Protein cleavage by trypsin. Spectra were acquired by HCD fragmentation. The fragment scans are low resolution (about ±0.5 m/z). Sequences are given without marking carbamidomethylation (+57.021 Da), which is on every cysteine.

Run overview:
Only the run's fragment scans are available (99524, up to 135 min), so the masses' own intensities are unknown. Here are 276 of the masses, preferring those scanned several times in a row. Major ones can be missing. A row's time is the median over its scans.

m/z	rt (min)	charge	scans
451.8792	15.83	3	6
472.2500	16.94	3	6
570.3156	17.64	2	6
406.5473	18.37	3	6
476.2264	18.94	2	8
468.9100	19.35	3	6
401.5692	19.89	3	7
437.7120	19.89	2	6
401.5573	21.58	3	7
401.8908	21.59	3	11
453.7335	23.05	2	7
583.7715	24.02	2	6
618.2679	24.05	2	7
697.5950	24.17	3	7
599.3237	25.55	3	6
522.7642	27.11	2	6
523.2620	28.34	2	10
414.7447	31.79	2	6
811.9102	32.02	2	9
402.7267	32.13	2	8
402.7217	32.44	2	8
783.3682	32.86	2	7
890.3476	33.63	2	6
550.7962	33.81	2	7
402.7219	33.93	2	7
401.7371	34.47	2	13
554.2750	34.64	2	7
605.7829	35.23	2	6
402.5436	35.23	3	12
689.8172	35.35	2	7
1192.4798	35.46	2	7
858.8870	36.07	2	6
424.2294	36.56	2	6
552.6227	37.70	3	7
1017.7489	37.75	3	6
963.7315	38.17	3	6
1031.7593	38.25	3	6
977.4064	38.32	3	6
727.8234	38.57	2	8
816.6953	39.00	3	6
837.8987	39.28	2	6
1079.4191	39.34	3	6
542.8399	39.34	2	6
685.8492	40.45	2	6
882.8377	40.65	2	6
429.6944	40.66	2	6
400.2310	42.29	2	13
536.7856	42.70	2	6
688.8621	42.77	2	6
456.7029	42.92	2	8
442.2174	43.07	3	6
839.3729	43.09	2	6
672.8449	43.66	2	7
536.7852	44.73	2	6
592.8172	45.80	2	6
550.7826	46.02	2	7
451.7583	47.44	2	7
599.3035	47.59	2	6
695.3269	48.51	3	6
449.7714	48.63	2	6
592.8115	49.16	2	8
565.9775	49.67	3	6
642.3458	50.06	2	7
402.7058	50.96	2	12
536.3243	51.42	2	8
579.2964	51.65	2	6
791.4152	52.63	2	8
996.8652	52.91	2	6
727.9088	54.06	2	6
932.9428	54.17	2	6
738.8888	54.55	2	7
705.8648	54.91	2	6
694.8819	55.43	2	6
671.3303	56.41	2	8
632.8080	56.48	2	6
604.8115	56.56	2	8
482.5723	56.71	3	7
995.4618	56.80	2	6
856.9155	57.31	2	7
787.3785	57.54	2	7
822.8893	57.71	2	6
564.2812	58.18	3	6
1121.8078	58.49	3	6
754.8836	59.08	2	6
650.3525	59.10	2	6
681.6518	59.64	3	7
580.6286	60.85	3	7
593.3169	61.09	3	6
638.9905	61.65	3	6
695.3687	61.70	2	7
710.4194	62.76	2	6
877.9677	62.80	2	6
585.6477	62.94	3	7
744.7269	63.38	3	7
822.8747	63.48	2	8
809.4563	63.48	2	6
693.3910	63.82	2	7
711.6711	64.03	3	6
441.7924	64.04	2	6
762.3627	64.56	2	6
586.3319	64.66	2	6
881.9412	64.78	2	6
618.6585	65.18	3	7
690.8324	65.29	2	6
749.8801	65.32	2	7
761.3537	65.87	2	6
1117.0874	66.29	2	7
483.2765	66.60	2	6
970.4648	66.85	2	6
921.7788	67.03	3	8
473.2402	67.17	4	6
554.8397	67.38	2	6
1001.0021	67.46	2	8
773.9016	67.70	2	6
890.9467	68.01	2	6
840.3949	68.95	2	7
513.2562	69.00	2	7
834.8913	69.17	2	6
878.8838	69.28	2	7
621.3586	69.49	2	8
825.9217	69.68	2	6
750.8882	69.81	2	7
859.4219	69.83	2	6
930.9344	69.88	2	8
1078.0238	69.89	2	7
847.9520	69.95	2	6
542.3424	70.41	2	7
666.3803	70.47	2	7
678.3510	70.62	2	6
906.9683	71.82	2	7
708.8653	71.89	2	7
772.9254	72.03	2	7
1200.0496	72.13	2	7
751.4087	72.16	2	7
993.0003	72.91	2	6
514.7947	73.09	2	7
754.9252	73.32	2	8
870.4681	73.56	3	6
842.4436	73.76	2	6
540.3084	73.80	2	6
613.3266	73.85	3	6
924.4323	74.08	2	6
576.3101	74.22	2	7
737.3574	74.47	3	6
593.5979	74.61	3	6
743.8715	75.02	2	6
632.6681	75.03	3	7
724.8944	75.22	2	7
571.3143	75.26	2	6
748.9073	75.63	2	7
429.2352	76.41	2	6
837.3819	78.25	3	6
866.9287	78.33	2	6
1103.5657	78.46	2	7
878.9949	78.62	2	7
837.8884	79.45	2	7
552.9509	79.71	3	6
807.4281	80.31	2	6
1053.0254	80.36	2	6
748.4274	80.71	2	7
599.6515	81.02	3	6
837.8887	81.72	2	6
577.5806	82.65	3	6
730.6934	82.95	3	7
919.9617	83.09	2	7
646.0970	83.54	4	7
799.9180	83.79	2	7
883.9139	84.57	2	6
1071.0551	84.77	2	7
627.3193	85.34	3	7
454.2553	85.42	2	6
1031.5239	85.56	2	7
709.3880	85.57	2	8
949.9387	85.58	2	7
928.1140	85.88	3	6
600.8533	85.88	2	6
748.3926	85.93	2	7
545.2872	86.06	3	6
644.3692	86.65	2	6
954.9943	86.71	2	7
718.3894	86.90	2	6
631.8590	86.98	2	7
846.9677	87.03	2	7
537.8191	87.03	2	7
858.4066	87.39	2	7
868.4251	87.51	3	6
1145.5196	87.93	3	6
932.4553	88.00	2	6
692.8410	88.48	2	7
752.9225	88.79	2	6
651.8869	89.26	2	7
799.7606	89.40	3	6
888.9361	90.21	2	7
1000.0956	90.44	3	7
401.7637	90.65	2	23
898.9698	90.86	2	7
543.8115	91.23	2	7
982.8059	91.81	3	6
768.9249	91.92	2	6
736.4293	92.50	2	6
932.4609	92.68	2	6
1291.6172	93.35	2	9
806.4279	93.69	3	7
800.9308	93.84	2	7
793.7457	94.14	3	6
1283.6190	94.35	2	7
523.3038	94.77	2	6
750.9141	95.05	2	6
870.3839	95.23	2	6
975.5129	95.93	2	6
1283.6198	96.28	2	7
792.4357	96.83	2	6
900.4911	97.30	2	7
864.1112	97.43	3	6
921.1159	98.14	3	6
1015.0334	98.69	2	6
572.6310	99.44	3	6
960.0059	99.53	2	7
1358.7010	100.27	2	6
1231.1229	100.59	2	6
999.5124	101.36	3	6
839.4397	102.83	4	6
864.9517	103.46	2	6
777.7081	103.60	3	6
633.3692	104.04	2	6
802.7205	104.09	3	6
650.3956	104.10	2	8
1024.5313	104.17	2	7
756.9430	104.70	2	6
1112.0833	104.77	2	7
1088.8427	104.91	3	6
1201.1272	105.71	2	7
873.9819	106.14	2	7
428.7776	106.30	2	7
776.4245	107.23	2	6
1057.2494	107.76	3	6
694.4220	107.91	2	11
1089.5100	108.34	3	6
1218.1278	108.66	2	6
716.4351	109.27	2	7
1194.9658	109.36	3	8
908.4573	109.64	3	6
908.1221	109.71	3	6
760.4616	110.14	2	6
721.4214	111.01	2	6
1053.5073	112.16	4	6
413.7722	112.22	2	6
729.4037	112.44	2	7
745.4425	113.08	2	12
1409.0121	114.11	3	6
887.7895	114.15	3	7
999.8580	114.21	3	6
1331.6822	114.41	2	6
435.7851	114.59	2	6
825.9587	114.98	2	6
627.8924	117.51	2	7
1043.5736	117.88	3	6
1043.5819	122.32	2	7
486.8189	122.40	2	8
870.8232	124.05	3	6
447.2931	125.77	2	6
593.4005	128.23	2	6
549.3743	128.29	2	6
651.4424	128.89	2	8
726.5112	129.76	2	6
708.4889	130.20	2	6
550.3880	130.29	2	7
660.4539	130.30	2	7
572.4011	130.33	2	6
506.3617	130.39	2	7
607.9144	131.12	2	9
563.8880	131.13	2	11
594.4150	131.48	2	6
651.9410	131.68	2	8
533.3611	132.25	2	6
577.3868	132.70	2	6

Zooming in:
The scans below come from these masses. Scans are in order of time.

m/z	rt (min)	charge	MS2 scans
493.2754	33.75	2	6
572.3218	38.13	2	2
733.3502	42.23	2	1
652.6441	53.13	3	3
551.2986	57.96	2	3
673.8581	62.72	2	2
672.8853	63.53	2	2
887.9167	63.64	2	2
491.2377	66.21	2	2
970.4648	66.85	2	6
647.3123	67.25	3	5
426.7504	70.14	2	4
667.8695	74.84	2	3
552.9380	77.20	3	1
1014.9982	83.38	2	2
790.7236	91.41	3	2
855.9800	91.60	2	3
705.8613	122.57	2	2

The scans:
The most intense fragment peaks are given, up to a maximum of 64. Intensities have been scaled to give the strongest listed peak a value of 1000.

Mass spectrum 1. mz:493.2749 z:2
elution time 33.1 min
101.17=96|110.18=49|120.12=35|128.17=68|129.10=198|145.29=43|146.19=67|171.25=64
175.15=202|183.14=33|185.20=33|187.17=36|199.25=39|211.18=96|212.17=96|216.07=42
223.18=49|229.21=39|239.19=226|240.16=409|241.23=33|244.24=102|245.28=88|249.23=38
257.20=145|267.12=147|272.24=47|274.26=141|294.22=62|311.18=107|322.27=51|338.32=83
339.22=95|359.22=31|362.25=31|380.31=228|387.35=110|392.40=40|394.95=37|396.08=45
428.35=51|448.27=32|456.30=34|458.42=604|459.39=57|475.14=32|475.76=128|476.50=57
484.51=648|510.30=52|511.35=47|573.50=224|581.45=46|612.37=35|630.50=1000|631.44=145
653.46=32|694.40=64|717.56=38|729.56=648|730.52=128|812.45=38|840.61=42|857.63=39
Peptide call: QQVGDAIVR (prob. 0.99)
Peak annotations:
175.15  y1 +R
274.26  y2 +V
387.35  y3 +I
458.42  y4 +A
573.50  y5 +D
630.50  y6 +G
729.56  y7 +V
857.63  y8 +Q
257.20  b2 +QQ
612.37  y6-18
840.61  y8-17
239.19  b2-18
240.16  b2-17
338.32  b3-18
339.22  b3-17
510.30  b5-18
581.45  b6-18
694.40  b7-18
101.17  a1
229.21  a2
484.51  precursor-18^2
459.39  y4 isotope
631.44  y6 isotope
730.52  y7 isotope

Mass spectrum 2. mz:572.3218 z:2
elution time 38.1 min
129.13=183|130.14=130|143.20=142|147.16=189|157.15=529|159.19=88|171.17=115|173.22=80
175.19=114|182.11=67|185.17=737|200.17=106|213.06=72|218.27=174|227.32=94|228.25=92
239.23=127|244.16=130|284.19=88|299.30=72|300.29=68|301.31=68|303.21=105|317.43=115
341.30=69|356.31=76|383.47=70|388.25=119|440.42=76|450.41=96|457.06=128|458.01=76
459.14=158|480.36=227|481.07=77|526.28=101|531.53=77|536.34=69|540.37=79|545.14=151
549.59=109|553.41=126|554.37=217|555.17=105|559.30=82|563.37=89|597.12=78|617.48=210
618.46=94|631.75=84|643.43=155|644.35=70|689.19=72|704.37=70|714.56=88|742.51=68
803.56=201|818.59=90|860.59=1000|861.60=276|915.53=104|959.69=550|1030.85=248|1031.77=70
Peptide call: IAVGGESAAAVAK (prob. 0.99)
Peak annotations:
147.16  y1 +K
218.27  y2 +A
317.43  y3 +V
388.25  y4 +A
617.48  y7 +SAA
803.56  y9 +GE
860.59  y10 +G
959.69  y11 +V
480.36  y11^2
1030.85  y12 +A
185.17  b2 +IA
284.19  b3 +V
341.30  b4 +G
129.13  y1-18
200.17  y2-18
299.30  y3-18
157.15  a2
563.37  precursor-18^2
618.46  y7 isotope
861.60  y10 isotope
1031.77  y12 isotope

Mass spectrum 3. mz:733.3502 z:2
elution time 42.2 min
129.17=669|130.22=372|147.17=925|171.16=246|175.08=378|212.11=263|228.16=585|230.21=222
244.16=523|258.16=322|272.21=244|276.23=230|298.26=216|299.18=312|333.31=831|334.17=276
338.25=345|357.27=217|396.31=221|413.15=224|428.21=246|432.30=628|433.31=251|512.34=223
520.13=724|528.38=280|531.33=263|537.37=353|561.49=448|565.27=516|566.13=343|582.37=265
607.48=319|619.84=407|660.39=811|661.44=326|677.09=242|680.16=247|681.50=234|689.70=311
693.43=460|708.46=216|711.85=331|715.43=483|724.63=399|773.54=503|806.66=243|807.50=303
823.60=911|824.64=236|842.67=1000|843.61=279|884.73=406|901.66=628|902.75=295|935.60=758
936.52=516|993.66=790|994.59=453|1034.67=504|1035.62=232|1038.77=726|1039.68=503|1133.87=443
Peptide call: ENTQGLYVEQER (prob. 0.99)
Peak annotations:
175.08  y1 +R
432.30  y3 +QE
660.39  y5 +VE
823.60  y6 +Y
993.66  y8 +GL
244.16  b2 +EN
806.66  b7
1034.67  b9 +VE
512.34  b5-18
561.49  y4 or y9^2
724.63  precursor-18^2
433.31  y3 isotope
661.44  y5 isotope
824.64  y6 isotope
994.59  y8 isotope
1035.62  b9 isotope

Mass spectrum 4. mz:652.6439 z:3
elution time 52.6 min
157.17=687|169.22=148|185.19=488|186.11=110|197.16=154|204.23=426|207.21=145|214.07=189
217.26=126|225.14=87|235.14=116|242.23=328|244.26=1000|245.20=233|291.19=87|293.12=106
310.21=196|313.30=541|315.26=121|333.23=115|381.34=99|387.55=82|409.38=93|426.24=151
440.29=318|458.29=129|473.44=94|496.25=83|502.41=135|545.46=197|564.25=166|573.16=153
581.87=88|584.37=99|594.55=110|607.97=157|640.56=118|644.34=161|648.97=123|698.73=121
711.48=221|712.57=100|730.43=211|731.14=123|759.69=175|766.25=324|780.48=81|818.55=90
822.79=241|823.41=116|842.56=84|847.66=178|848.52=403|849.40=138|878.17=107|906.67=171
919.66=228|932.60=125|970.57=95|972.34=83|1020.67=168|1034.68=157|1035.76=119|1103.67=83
Peptide call: ALQLAYEM[Oxidation]TAHNTYEGK (prob. 0.99)
Peak annotations:
204.23  y2 +GK
333.23  y3 +E
496.25  y4 +Y
711.48  y6 +NT
848.52  y7 +H
1020.67  y9 +TA
584.37  y10^2 +M[Oxidation]
648.97  y11^2 +E
730.43  y12^2 +Y
766.25  y13^2 +A
822.79  y14^2 +L
185.19  b2 +AL
313.30  b3 +Q
731.14  b13^2
315.26  y3-18
409.38  b4-17
157.17  a2
712.57  y6 isotope
849.40  y7 isotope

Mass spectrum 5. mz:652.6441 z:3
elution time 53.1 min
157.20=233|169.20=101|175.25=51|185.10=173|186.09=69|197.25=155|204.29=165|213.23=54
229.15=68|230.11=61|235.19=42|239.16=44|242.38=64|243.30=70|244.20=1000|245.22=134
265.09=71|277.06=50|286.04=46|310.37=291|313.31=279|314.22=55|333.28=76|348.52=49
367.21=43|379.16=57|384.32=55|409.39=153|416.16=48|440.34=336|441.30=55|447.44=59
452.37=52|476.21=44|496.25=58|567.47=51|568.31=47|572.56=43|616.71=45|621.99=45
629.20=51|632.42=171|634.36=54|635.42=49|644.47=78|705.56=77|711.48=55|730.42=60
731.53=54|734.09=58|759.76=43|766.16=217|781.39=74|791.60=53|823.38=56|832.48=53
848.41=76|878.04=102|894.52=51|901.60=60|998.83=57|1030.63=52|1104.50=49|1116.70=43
The same precursor as scan 4. The peaks in common include scan 4's b3, y2, y3, y4, y6, y7, y12^2 and y13^2.
Peptide call: ALQLAYEM[Oxidation]TAHNTYEGK (prob. 0.99)
Peak annotations:
204.29  y2 +GK
333.28  y3 +E
496.25  y4 +Y
711.48  y6 +NT
848.41  y7 +H
730.42  y12^2
766.16  y13^2 +A
185.10  b2 +AL
313.31  b3 +Q
409.39  b4-17
632.42  a6
157.20  a2 or b3^2

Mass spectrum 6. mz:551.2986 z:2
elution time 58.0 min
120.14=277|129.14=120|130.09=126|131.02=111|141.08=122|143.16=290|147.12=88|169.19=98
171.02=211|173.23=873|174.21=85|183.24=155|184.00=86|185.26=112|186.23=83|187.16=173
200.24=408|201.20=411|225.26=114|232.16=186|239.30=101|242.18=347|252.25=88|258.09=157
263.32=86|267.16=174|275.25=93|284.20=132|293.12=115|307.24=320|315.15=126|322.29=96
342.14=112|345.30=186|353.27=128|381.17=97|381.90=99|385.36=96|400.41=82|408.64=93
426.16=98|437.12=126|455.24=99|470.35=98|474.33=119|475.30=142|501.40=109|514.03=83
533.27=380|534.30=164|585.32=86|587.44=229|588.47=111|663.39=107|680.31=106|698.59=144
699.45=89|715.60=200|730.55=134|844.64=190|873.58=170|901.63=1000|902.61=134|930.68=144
Peptide call: SLGEQLEIGR (prob. 0.99)
Peak annotations:
232.16  y2 +GR
345.30  y3 +I
474.33  y4 +E
587.44  y5 +L
715.60  y6 +Q
844.64  y7 +E
901.63  y8 +G
201.20  b2 +SL
258.09  b3 +G
183.24  b2-18
173.23  a2
588.47  y5 isotope
902.61  y8 isotope

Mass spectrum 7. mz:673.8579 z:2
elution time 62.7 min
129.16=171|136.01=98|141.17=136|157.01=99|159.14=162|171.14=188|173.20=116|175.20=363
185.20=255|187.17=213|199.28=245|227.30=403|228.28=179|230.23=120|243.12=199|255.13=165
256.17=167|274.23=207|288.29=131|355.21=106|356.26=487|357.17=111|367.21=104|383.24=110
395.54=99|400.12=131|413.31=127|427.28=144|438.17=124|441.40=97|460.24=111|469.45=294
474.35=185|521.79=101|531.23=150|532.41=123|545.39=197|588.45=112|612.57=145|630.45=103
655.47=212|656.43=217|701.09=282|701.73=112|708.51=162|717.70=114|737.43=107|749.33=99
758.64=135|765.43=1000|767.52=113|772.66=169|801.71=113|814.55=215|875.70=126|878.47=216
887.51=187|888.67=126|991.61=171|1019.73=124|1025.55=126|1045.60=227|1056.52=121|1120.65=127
Peptide call: ILELIGGNM[Oxidation]SGAR (prob. 0.99)
Peak annotations:
175.20  y1 +R
708.51  y7
765.43  y8 +G
383.24  y8^2
878.47  y9 +I
991.61  y10 +L
1120.65  y11 +E
227.30  b2 +IL
356.26  b3 +E
469.45  b4 +L
199.28  a2
441.40  a4
357.17  b3 isotope

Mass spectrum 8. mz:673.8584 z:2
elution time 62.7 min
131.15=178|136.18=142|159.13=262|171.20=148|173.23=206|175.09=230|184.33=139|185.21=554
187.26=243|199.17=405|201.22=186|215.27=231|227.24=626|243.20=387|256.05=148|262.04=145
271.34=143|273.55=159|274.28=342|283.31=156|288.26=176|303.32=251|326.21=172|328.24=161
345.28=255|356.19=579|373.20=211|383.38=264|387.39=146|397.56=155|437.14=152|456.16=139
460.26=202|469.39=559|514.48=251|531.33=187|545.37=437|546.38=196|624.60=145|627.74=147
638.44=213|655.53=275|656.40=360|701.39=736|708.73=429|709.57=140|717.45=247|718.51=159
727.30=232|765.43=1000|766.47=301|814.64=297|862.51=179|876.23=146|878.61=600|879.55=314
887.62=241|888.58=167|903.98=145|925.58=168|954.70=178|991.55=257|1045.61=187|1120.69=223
The same precursor as scan 7 and at about the same time. Recurring here: that scan's b3, b4, y1, y8, y8^2, y9, y10 and y11.
Peptide call: ILELIGGNM[Oxidation]SGAR (prob. 0.99)
Peak annotations:
175.09  y1 +R
303.32  y3 +GA
326.21  y6^2 +NM[Oxidation]S
765.43  y8 +GG
383.38  y8^2
878.61  y9 +I
991.55  y10 +L
1120.69  y11 +E
227.24  b2 +IL
356.19  b3 +E
469.39  b4 +L
199.17  a2
328.24  a3
766.47  y8 isotope
879.55  y9 isotope

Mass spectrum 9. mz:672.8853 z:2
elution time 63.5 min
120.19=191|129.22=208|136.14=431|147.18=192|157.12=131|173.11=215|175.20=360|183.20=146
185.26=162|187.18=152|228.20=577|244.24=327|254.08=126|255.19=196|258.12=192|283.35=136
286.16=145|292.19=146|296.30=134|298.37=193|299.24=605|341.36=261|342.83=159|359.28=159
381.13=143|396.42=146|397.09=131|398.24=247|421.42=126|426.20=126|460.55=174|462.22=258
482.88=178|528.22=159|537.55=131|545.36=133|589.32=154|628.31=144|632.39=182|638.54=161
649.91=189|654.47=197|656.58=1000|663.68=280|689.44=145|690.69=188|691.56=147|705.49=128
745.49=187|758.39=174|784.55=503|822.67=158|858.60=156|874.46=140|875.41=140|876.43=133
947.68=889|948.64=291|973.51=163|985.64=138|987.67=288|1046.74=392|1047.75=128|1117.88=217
Peptide call: GAVAVYQPALTVR (prob. 0.99)
Peak annotations:
175.20  y1 +R
656.58  y6
784.55  y7 +Q
947.68  y8 +Y
1046.74  y9 +V
1117.88  y10 +A
129.22  b2 +GA
228.20  b3 +V
299.24  b4 +A
398.24  b5 +V
689.44  b7 +YQ
157.12  y1-18
638.54  y6-18
136.14  Y immonium
948.64  y8 isotope
1047.75  y9 isotope

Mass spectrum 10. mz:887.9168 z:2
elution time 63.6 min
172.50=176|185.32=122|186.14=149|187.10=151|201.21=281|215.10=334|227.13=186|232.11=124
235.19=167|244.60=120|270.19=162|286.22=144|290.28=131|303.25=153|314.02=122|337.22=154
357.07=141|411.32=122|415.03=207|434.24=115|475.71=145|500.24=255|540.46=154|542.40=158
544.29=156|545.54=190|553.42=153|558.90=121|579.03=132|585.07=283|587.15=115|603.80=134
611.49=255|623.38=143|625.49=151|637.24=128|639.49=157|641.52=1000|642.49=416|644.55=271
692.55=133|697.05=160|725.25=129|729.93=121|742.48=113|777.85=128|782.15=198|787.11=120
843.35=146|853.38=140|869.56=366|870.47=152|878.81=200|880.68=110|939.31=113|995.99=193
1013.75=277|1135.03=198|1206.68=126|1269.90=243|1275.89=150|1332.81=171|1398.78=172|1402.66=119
Peptide call: AEIEGDM[Oxidation]GDSLPGLQAR (prob. 0.90)
Peak annotations:
544.29  y5
641.52  y6 +P
1013.75  y10
1275.89  y12 +DM[Oxidation]
1332.81  y13 +G
201.21  b2 +AE
500.24  b5 +IEG
286.22  a3
642.49  y6 isotope

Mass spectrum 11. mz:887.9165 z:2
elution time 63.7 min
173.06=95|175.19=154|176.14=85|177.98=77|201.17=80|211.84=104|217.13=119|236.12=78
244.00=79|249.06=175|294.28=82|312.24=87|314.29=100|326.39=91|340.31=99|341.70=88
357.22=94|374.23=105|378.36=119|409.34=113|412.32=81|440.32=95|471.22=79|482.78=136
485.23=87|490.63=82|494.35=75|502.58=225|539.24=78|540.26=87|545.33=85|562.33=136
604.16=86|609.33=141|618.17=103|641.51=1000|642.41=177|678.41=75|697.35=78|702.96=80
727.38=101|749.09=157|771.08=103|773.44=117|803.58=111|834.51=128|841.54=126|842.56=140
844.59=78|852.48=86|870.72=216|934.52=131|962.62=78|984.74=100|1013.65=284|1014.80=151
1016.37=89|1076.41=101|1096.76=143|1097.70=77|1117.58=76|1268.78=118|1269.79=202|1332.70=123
Same precursor as scan 10 and at about the same time. The peaks in common include that scan's b2, y6, y10 and y13.
Peptide call: AEIEGDM[Oxidation]GDSLPGLQAR (prob. 0.99)
Peak annotations:
175.19  y1 +R
374.23  y3 +QA
641.51  y6 +PGL
841.54  y8 +SL
1013.65  y10 +GD
1332.70  y13 +GDM[Oxidation]
852.48  y16^2 +EIE
201.17  b2 +AE
314.29  b3 +I
934.52  b9
1117.58  b11-17
642.41  y6 isotope
1014.80  y10 isotope

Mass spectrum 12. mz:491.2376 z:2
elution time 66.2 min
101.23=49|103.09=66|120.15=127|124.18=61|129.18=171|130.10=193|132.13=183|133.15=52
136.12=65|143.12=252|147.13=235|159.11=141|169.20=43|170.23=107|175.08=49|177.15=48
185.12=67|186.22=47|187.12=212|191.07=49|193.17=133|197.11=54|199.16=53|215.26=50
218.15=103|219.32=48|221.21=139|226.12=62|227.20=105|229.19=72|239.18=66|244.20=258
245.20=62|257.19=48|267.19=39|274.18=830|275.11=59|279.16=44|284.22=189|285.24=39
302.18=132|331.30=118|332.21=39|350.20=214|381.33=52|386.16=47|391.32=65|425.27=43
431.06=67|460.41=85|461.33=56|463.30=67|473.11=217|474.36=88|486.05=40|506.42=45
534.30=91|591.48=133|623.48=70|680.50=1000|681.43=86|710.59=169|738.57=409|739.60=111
Peptide call: DWGYELAK (prob. 0.99)
Peak annotations:
147.13  y1 +K
218.15  y2 +A
331.30  y3 +L
460.41  y4 +E
623.48  y5 +Y
680.50  y6 +G
302.18  b2 +DW
129.18  y1-18
130.10  y1-17
284.22  b2-18
274.18  a2
136.12  Y immonium
159.11  W immonium
681.43  y6 isotope

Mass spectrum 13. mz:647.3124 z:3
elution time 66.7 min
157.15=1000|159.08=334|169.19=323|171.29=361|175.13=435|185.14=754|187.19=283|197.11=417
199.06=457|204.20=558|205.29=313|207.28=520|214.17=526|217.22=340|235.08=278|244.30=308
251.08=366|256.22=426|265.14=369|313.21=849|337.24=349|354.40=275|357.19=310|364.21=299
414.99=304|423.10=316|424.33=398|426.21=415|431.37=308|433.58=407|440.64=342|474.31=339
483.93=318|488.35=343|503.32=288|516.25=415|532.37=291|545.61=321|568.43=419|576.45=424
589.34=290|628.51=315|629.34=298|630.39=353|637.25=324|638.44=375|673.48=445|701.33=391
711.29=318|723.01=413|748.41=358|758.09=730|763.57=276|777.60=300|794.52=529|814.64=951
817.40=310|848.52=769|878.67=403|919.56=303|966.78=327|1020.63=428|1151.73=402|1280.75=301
Against scan 4, this peptide measures about 15.99 Da lighter. The peaks in common include that scan's b2, b3, y2, y6, y7 and y9. Shifted by that mass, divided by the ion's charge: scan 4's y10^2 to 576.45, y13^2 to 758.09, y14^2 to 814.64.
Peptide call: ALQLAYEMTAHNTYEGK (prob. 0.99)
Peak annotations:
204.20  y2 +GK
711.29  y6
848.52  y7 +H
919.56  y8 +A
1020.63  y9 +T
1151.73  y10 +M
576.45  y10^2
1280.75  y11 +E
758.09  y13^2 +AY
814.64  y14^2 +L
878.67  y15^2 +Q
185.14  b2 +AL
313.21  b3 +Q
426.21  b4 +L
187.19  y2-17
157.15  a2

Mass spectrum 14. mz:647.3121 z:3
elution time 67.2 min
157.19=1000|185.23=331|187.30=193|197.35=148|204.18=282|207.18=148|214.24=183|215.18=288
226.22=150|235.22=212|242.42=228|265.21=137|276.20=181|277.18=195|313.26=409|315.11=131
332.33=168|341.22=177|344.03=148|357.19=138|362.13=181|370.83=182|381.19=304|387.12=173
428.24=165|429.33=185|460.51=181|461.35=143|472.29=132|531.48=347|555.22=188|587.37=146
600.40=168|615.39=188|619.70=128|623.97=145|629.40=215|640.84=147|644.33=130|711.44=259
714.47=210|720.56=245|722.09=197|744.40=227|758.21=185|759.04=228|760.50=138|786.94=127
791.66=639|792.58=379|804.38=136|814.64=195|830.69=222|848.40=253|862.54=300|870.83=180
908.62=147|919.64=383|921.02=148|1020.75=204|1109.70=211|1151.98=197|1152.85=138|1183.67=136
Same precursor as scan 13. The peaks in common include scan 13's b3, y2, y6, y7, y8, y9, y13^2 and y14^2.
Peptide call: ALQLAYEMTAHNTYEGK (prob. 0.99)
Peak annotations:
204.18  y2 +GK
711.44  y6
848.40  y7 +H
919.64  y8 +A
460.51  y8^2
1020.75  y9 +T
341.22  y9^3
640.84  y11^2 +EM
758.21  y13^2 +AY
814.64  y14^2 +L
623.97  y16^3 +LQ
185.23  b2 +AL
313.26  b3 +Q
615.39  b11^2
804.38  b14^2 +NTY
157.19  a2

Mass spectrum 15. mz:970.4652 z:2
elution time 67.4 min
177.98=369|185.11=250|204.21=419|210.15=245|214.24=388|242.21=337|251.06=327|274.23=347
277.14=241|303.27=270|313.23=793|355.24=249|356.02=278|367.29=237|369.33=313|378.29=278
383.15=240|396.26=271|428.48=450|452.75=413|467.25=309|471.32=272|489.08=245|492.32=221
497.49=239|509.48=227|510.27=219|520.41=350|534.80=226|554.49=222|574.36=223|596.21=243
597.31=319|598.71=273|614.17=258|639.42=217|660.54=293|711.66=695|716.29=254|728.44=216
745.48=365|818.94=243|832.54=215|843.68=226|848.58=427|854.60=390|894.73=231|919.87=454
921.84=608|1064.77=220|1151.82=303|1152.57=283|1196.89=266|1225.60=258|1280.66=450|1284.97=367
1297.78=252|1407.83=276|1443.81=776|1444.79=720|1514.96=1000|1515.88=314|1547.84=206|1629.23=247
Same neutral mass as scan 13, in a different charge state. The peaks in common include that scan's b2, b3, y2, y6, y7, y8, y10 and y11.
Peptide call: ALQLAYEMTAHNTYEGK (prob. 0.99)
Peak annotations:
204.21  y2 +GK
597.31  y5 +TYE
711.66  y6 +N
848.58  y7 +H
919.87  y8 +A
1151.82  y10 +MT
1280.66  y11 +E
1443.81  y12 +Y
1514.96  y13 +A
185.11  b2 +AL
313.23  b3 +Q
497.49  b5 +LA
660.54  b6 +Y
1064.77  a10
1515.88  y13 isotope

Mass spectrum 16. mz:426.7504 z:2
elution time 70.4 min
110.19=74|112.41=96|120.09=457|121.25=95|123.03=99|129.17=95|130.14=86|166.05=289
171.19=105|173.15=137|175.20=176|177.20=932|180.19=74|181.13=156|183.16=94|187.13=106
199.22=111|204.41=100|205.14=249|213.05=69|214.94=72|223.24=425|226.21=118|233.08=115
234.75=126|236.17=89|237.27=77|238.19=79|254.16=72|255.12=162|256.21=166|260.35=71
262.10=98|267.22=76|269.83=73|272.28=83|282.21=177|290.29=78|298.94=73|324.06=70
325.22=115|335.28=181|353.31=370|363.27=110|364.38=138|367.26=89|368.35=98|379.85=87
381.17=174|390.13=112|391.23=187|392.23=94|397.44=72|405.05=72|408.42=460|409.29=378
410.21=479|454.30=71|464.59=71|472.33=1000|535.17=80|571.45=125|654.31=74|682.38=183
Peptide call: VALPEPAR (prob. 0.75); none of these (prob. 0.25)
Peak annotations:
175.20  y1 +R
472.33  y4 +EPA
682.38  y6 +LP
171.19  b2 +VA
381.17  b4 +LP
325.22  y3-18
454.30  y4-18
363.27  b4-18
256.21  a3

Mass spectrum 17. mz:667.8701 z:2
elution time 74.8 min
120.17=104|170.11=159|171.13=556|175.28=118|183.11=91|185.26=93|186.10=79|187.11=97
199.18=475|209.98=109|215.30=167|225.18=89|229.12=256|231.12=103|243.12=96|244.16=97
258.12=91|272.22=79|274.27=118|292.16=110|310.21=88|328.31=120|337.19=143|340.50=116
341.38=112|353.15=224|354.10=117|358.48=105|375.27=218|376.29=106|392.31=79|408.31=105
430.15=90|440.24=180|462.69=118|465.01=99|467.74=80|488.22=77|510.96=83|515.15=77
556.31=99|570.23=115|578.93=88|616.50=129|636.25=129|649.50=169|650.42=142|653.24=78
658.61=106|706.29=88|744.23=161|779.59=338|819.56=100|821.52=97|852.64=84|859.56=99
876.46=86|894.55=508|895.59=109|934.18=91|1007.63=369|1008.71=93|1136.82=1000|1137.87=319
Peptide call: VVELDYQLTVR (prob. 0.99)
Peak annotations:
175.28  y1 +R
274.27  y2 +V
375.27  y3 +T
488.22  y4 +L
616.50  y5 +Q
779.59  y6 +Y
894.55  y7 +D
1007.63  y8 +L
1136.82  y9 +E
199.18  b2 +VV
328.31  b3 +E
556.31  b5 +LD
310.21  b3-18
171.13  a2
819.56  a7
895.59  y7 isotope
1008.71  y8 isotope
1137.87  y9 isotope

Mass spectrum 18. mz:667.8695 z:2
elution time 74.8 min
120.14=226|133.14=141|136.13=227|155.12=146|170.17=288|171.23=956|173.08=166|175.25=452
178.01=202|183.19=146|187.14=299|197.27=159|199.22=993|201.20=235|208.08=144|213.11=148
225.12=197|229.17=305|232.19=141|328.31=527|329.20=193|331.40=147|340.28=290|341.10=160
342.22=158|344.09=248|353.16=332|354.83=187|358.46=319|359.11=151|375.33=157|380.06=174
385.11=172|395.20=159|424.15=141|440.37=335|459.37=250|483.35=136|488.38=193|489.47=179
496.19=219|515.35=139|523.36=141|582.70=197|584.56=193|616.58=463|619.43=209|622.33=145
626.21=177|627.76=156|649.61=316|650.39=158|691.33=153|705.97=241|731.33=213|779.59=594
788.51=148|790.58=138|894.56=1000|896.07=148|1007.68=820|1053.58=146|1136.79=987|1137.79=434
Same precursor as scan 17 and at about the same time. Recurring here: scan 17's y1, y3, y4, y5, y6, y7, y8 and y9.
Peptide call: VVELDYQLTVR (prob. 0.99)
Peak annotations:
175.25  y1 +R
375.33  y3 +TV
488.38  y4 +L
616.58  y5 +Q
779.59  y6 +Y
894.56  y7 +D
1007.68  y8 +L
1136.79  y9 +E
199.22  b2 +VV
328.31  b3 +E
171.23  a2
136.13  Y immonium
1137.79  y9 isotope

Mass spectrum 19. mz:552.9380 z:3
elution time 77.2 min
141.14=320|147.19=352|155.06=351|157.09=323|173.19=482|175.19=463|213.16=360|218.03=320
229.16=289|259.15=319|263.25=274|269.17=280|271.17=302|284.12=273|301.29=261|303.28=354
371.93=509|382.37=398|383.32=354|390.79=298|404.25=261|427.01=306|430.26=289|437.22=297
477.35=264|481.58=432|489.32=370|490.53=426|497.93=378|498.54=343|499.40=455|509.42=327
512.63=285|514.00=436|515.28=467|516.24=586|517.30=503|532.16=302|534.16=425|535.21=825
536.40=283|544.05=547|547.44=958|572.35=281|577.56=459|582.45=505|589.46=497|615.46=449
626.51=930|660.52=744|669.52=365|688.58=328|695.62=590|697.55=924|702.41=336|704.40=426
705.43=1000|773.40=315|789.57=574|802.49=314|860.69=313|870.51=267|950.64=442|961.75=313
Peptide call: M[Oxidation]TADELDAVLHAAQR (prob. 0.60); VYLQCFDADELKR (prob. 0.25)
The evidence is split between these peptides.
Peak annotations (first sequence):
175.19  y1 +R
303.28  y2 +Q
582.45  y5 +HAA
695.62  y6 +L
669.52  y12^2

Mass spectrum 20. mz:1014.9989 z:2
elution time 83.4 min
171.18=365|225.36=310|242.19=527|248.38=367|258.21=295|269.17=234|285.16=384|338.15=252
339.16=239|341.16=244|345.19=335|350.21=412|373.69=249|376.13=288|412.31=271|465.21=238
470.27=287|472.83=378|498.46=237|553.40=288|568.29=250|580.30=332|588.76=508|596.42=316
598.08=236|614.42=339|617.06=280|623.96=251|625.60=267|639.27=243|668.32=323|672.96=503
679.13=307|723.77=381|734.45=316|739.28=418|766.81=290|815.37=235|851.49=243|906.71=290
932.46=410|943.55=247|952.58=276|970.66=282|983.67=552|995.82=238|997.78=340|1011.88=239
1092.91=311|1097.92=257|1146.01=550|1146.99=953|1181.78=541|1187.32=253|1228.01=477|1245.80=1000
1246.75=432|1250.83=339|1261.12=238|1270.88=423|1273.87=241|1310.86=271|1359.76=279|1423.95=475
Peptide call: AVAVDDNVPQDVLM[Oxidation]DAVNK (prob. 0.90)
Peak annotations:
1245.80  y11
672.96  y12^2 +V
171.18  b2 +AV
242.19  b3 +A
341.16  b4 +V
970.66  y18-18^2
553.40  b6-18
668.32  b7-17
1246.75  y11 isotope

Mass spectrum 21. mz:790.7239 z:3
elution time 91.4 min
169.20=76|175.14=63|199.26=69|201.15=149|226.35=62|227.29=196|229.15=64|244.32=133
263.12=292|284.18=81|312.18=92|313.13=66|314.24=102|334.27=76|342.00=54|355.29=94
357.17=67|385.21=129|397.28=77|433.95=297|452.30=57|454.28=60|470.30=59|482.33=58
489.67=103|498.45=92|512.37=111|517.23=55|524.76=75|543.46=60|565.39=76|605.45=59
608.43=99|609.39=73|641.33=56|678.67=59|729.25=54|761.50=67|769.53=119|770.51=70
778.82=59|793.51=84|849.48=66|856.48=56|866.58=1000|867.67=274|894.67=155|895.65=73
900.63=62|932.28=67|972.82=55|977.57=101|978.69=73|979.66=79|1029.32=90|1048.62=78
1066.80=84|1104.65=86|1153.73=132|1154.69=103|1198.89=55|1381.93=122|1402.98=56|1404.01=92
Peptide call: FDASSGPVDIDLSSLPGAEHISR (prob. 0.99)
Peak annotations:
175.14  y1 +R
512.37  y4 +HIS
641.33  y5 +E
769.53  y7 +GA
866.58  y8 +P
433.95  y8^2
979.66  y9 +L
1066.80  y10 +S
1153.73  y11 +S
1381.93  y13 +DL
932.28  y18^2
263.12  b2 +FD
334.27  b3 +A
565.39  b6 +SSG
761.50  b8 +PV
1104.65  b11 +DID
244.32  y2-18
849.48  y8-17
1048.62  y10-18
894.67  y17-18^2
856.48  b18-18^2
770.51  y7 isotope
867.67  y8 isotope
1154.69  y11 isotope

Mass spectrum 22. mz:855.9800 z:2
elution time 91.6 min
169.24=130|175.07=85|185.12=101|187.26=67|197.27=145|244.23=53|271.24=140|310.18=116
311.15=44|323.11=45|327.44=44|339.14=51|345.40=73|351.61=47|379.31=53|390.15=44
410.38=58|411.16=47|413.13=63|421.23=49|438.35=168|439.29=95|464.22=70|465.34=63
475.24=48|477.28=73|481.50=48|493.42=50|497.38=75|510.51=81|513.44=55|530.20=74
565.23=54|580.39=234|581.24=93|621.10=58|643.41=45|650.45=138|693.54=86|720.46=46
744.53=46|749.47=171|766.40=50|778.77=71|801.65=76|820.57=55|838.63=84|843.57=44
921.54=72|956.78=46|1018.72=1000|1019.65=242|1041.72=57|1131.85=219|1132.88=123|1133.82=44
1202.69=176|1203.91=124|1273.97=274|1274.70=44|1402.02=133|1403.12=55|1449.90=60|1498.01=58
Peptide call: PVLQAALPTAVGEAAFR (prob. 0.99)
Peak annotations:
175.07  y1 +R
464.22  y4 +AAF
650.45  y6 +GE
749.47  y7 +V
820.57  y8 +A
921.54  y9 +T
1018.72  y10 +P
1131.85  y11 +L
1202.69  y12 +A
1273.97  y13 +A
1402.02  y14 +Q
197.27  b2 +PV
310.18  b3 +L
438.35  b4 +Q
580.39  b6 +AA
693.54  b7 +L
1498.01  y15-17
421.23  b4-17
169.24  a2
410.38  a4
481.50  a5
581.24  b6 isotope
1019.65  y10 isotope
1132.88  y11 isotope
1403.12  y14 isotope

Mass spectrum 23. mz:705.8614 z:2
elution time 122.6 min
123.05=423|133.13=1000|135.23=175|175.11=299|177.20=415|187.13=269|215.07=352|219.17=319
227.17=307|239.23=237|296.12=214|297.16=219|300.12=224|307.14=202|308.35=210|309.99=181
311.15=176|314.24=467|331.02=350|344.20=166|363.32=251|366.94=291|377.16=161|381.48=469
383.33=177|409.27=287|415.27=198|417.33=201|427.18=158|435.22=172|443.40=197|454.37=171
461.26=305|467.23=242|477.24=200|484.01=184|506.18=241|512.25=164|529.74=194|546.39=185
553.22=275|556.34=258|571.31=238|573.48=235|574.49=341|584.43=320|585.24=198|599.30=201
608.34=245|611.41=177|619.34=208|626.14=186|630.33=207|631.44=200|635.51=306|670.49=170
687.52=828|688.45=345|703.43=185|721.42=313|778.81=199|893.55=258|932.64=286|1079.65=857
Peptide call: ELALFFGDGELLS (prob. 0.99)
Peak annotations:
219.17  y2 +LS
461.26  y4 +EL
314.24  b3 +ELA
427.18  b4 +L
574.49  b5 +F
721.42  b6 +F
893.55  b8 +GD
1079.65  b10 +GE
443.40  y4-18
296.12  b3-18
409.27  b4-18
556.34  b5-18
703.43  b6-18
932.64  b9-18
215.07  a2
546.39  a5

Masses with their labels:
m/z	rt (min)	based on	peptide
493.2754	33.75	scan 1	QQVGDAIVR
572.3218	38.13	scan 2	IAVGGESAAAVAK
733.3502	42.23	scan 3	ENTQGLYVEQER
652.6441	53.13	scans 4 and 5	ALQLAYEM[Oxidation]TAHNTYEGK
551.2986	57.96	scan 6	SLGEQLEIGR
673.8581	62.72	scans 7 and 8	ILELIGGNM[Oxidation]SGAR
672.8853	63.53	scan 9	GAVAVYQPALTVR
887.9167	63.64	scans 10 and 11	AEIEGDM[Oxidation]GDSLPGLQAR
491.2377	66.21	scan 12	DWGYELAK
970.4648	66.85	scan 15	ALQLAYEMTAHNTYEGK
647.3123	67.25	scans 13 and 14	ALQLAYEMTAHNTYEGK
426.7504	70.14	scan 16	VALPEPAR (uncertain)
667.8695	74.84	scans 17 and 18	VVELDYQLTVR
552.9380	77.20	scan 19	M[Oxidation]TADELDAVLHAAQR (uncertain)
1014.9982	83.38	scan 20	AVAVDDNVPQDVLM[Oxidation]DAVNK
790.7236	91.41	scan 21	FDASSGPVDIDLSSLPGAEHISR
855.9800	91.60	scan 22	PVLQAALPTAVGEAAFR
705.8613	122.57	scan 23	ELALFFGDGELLS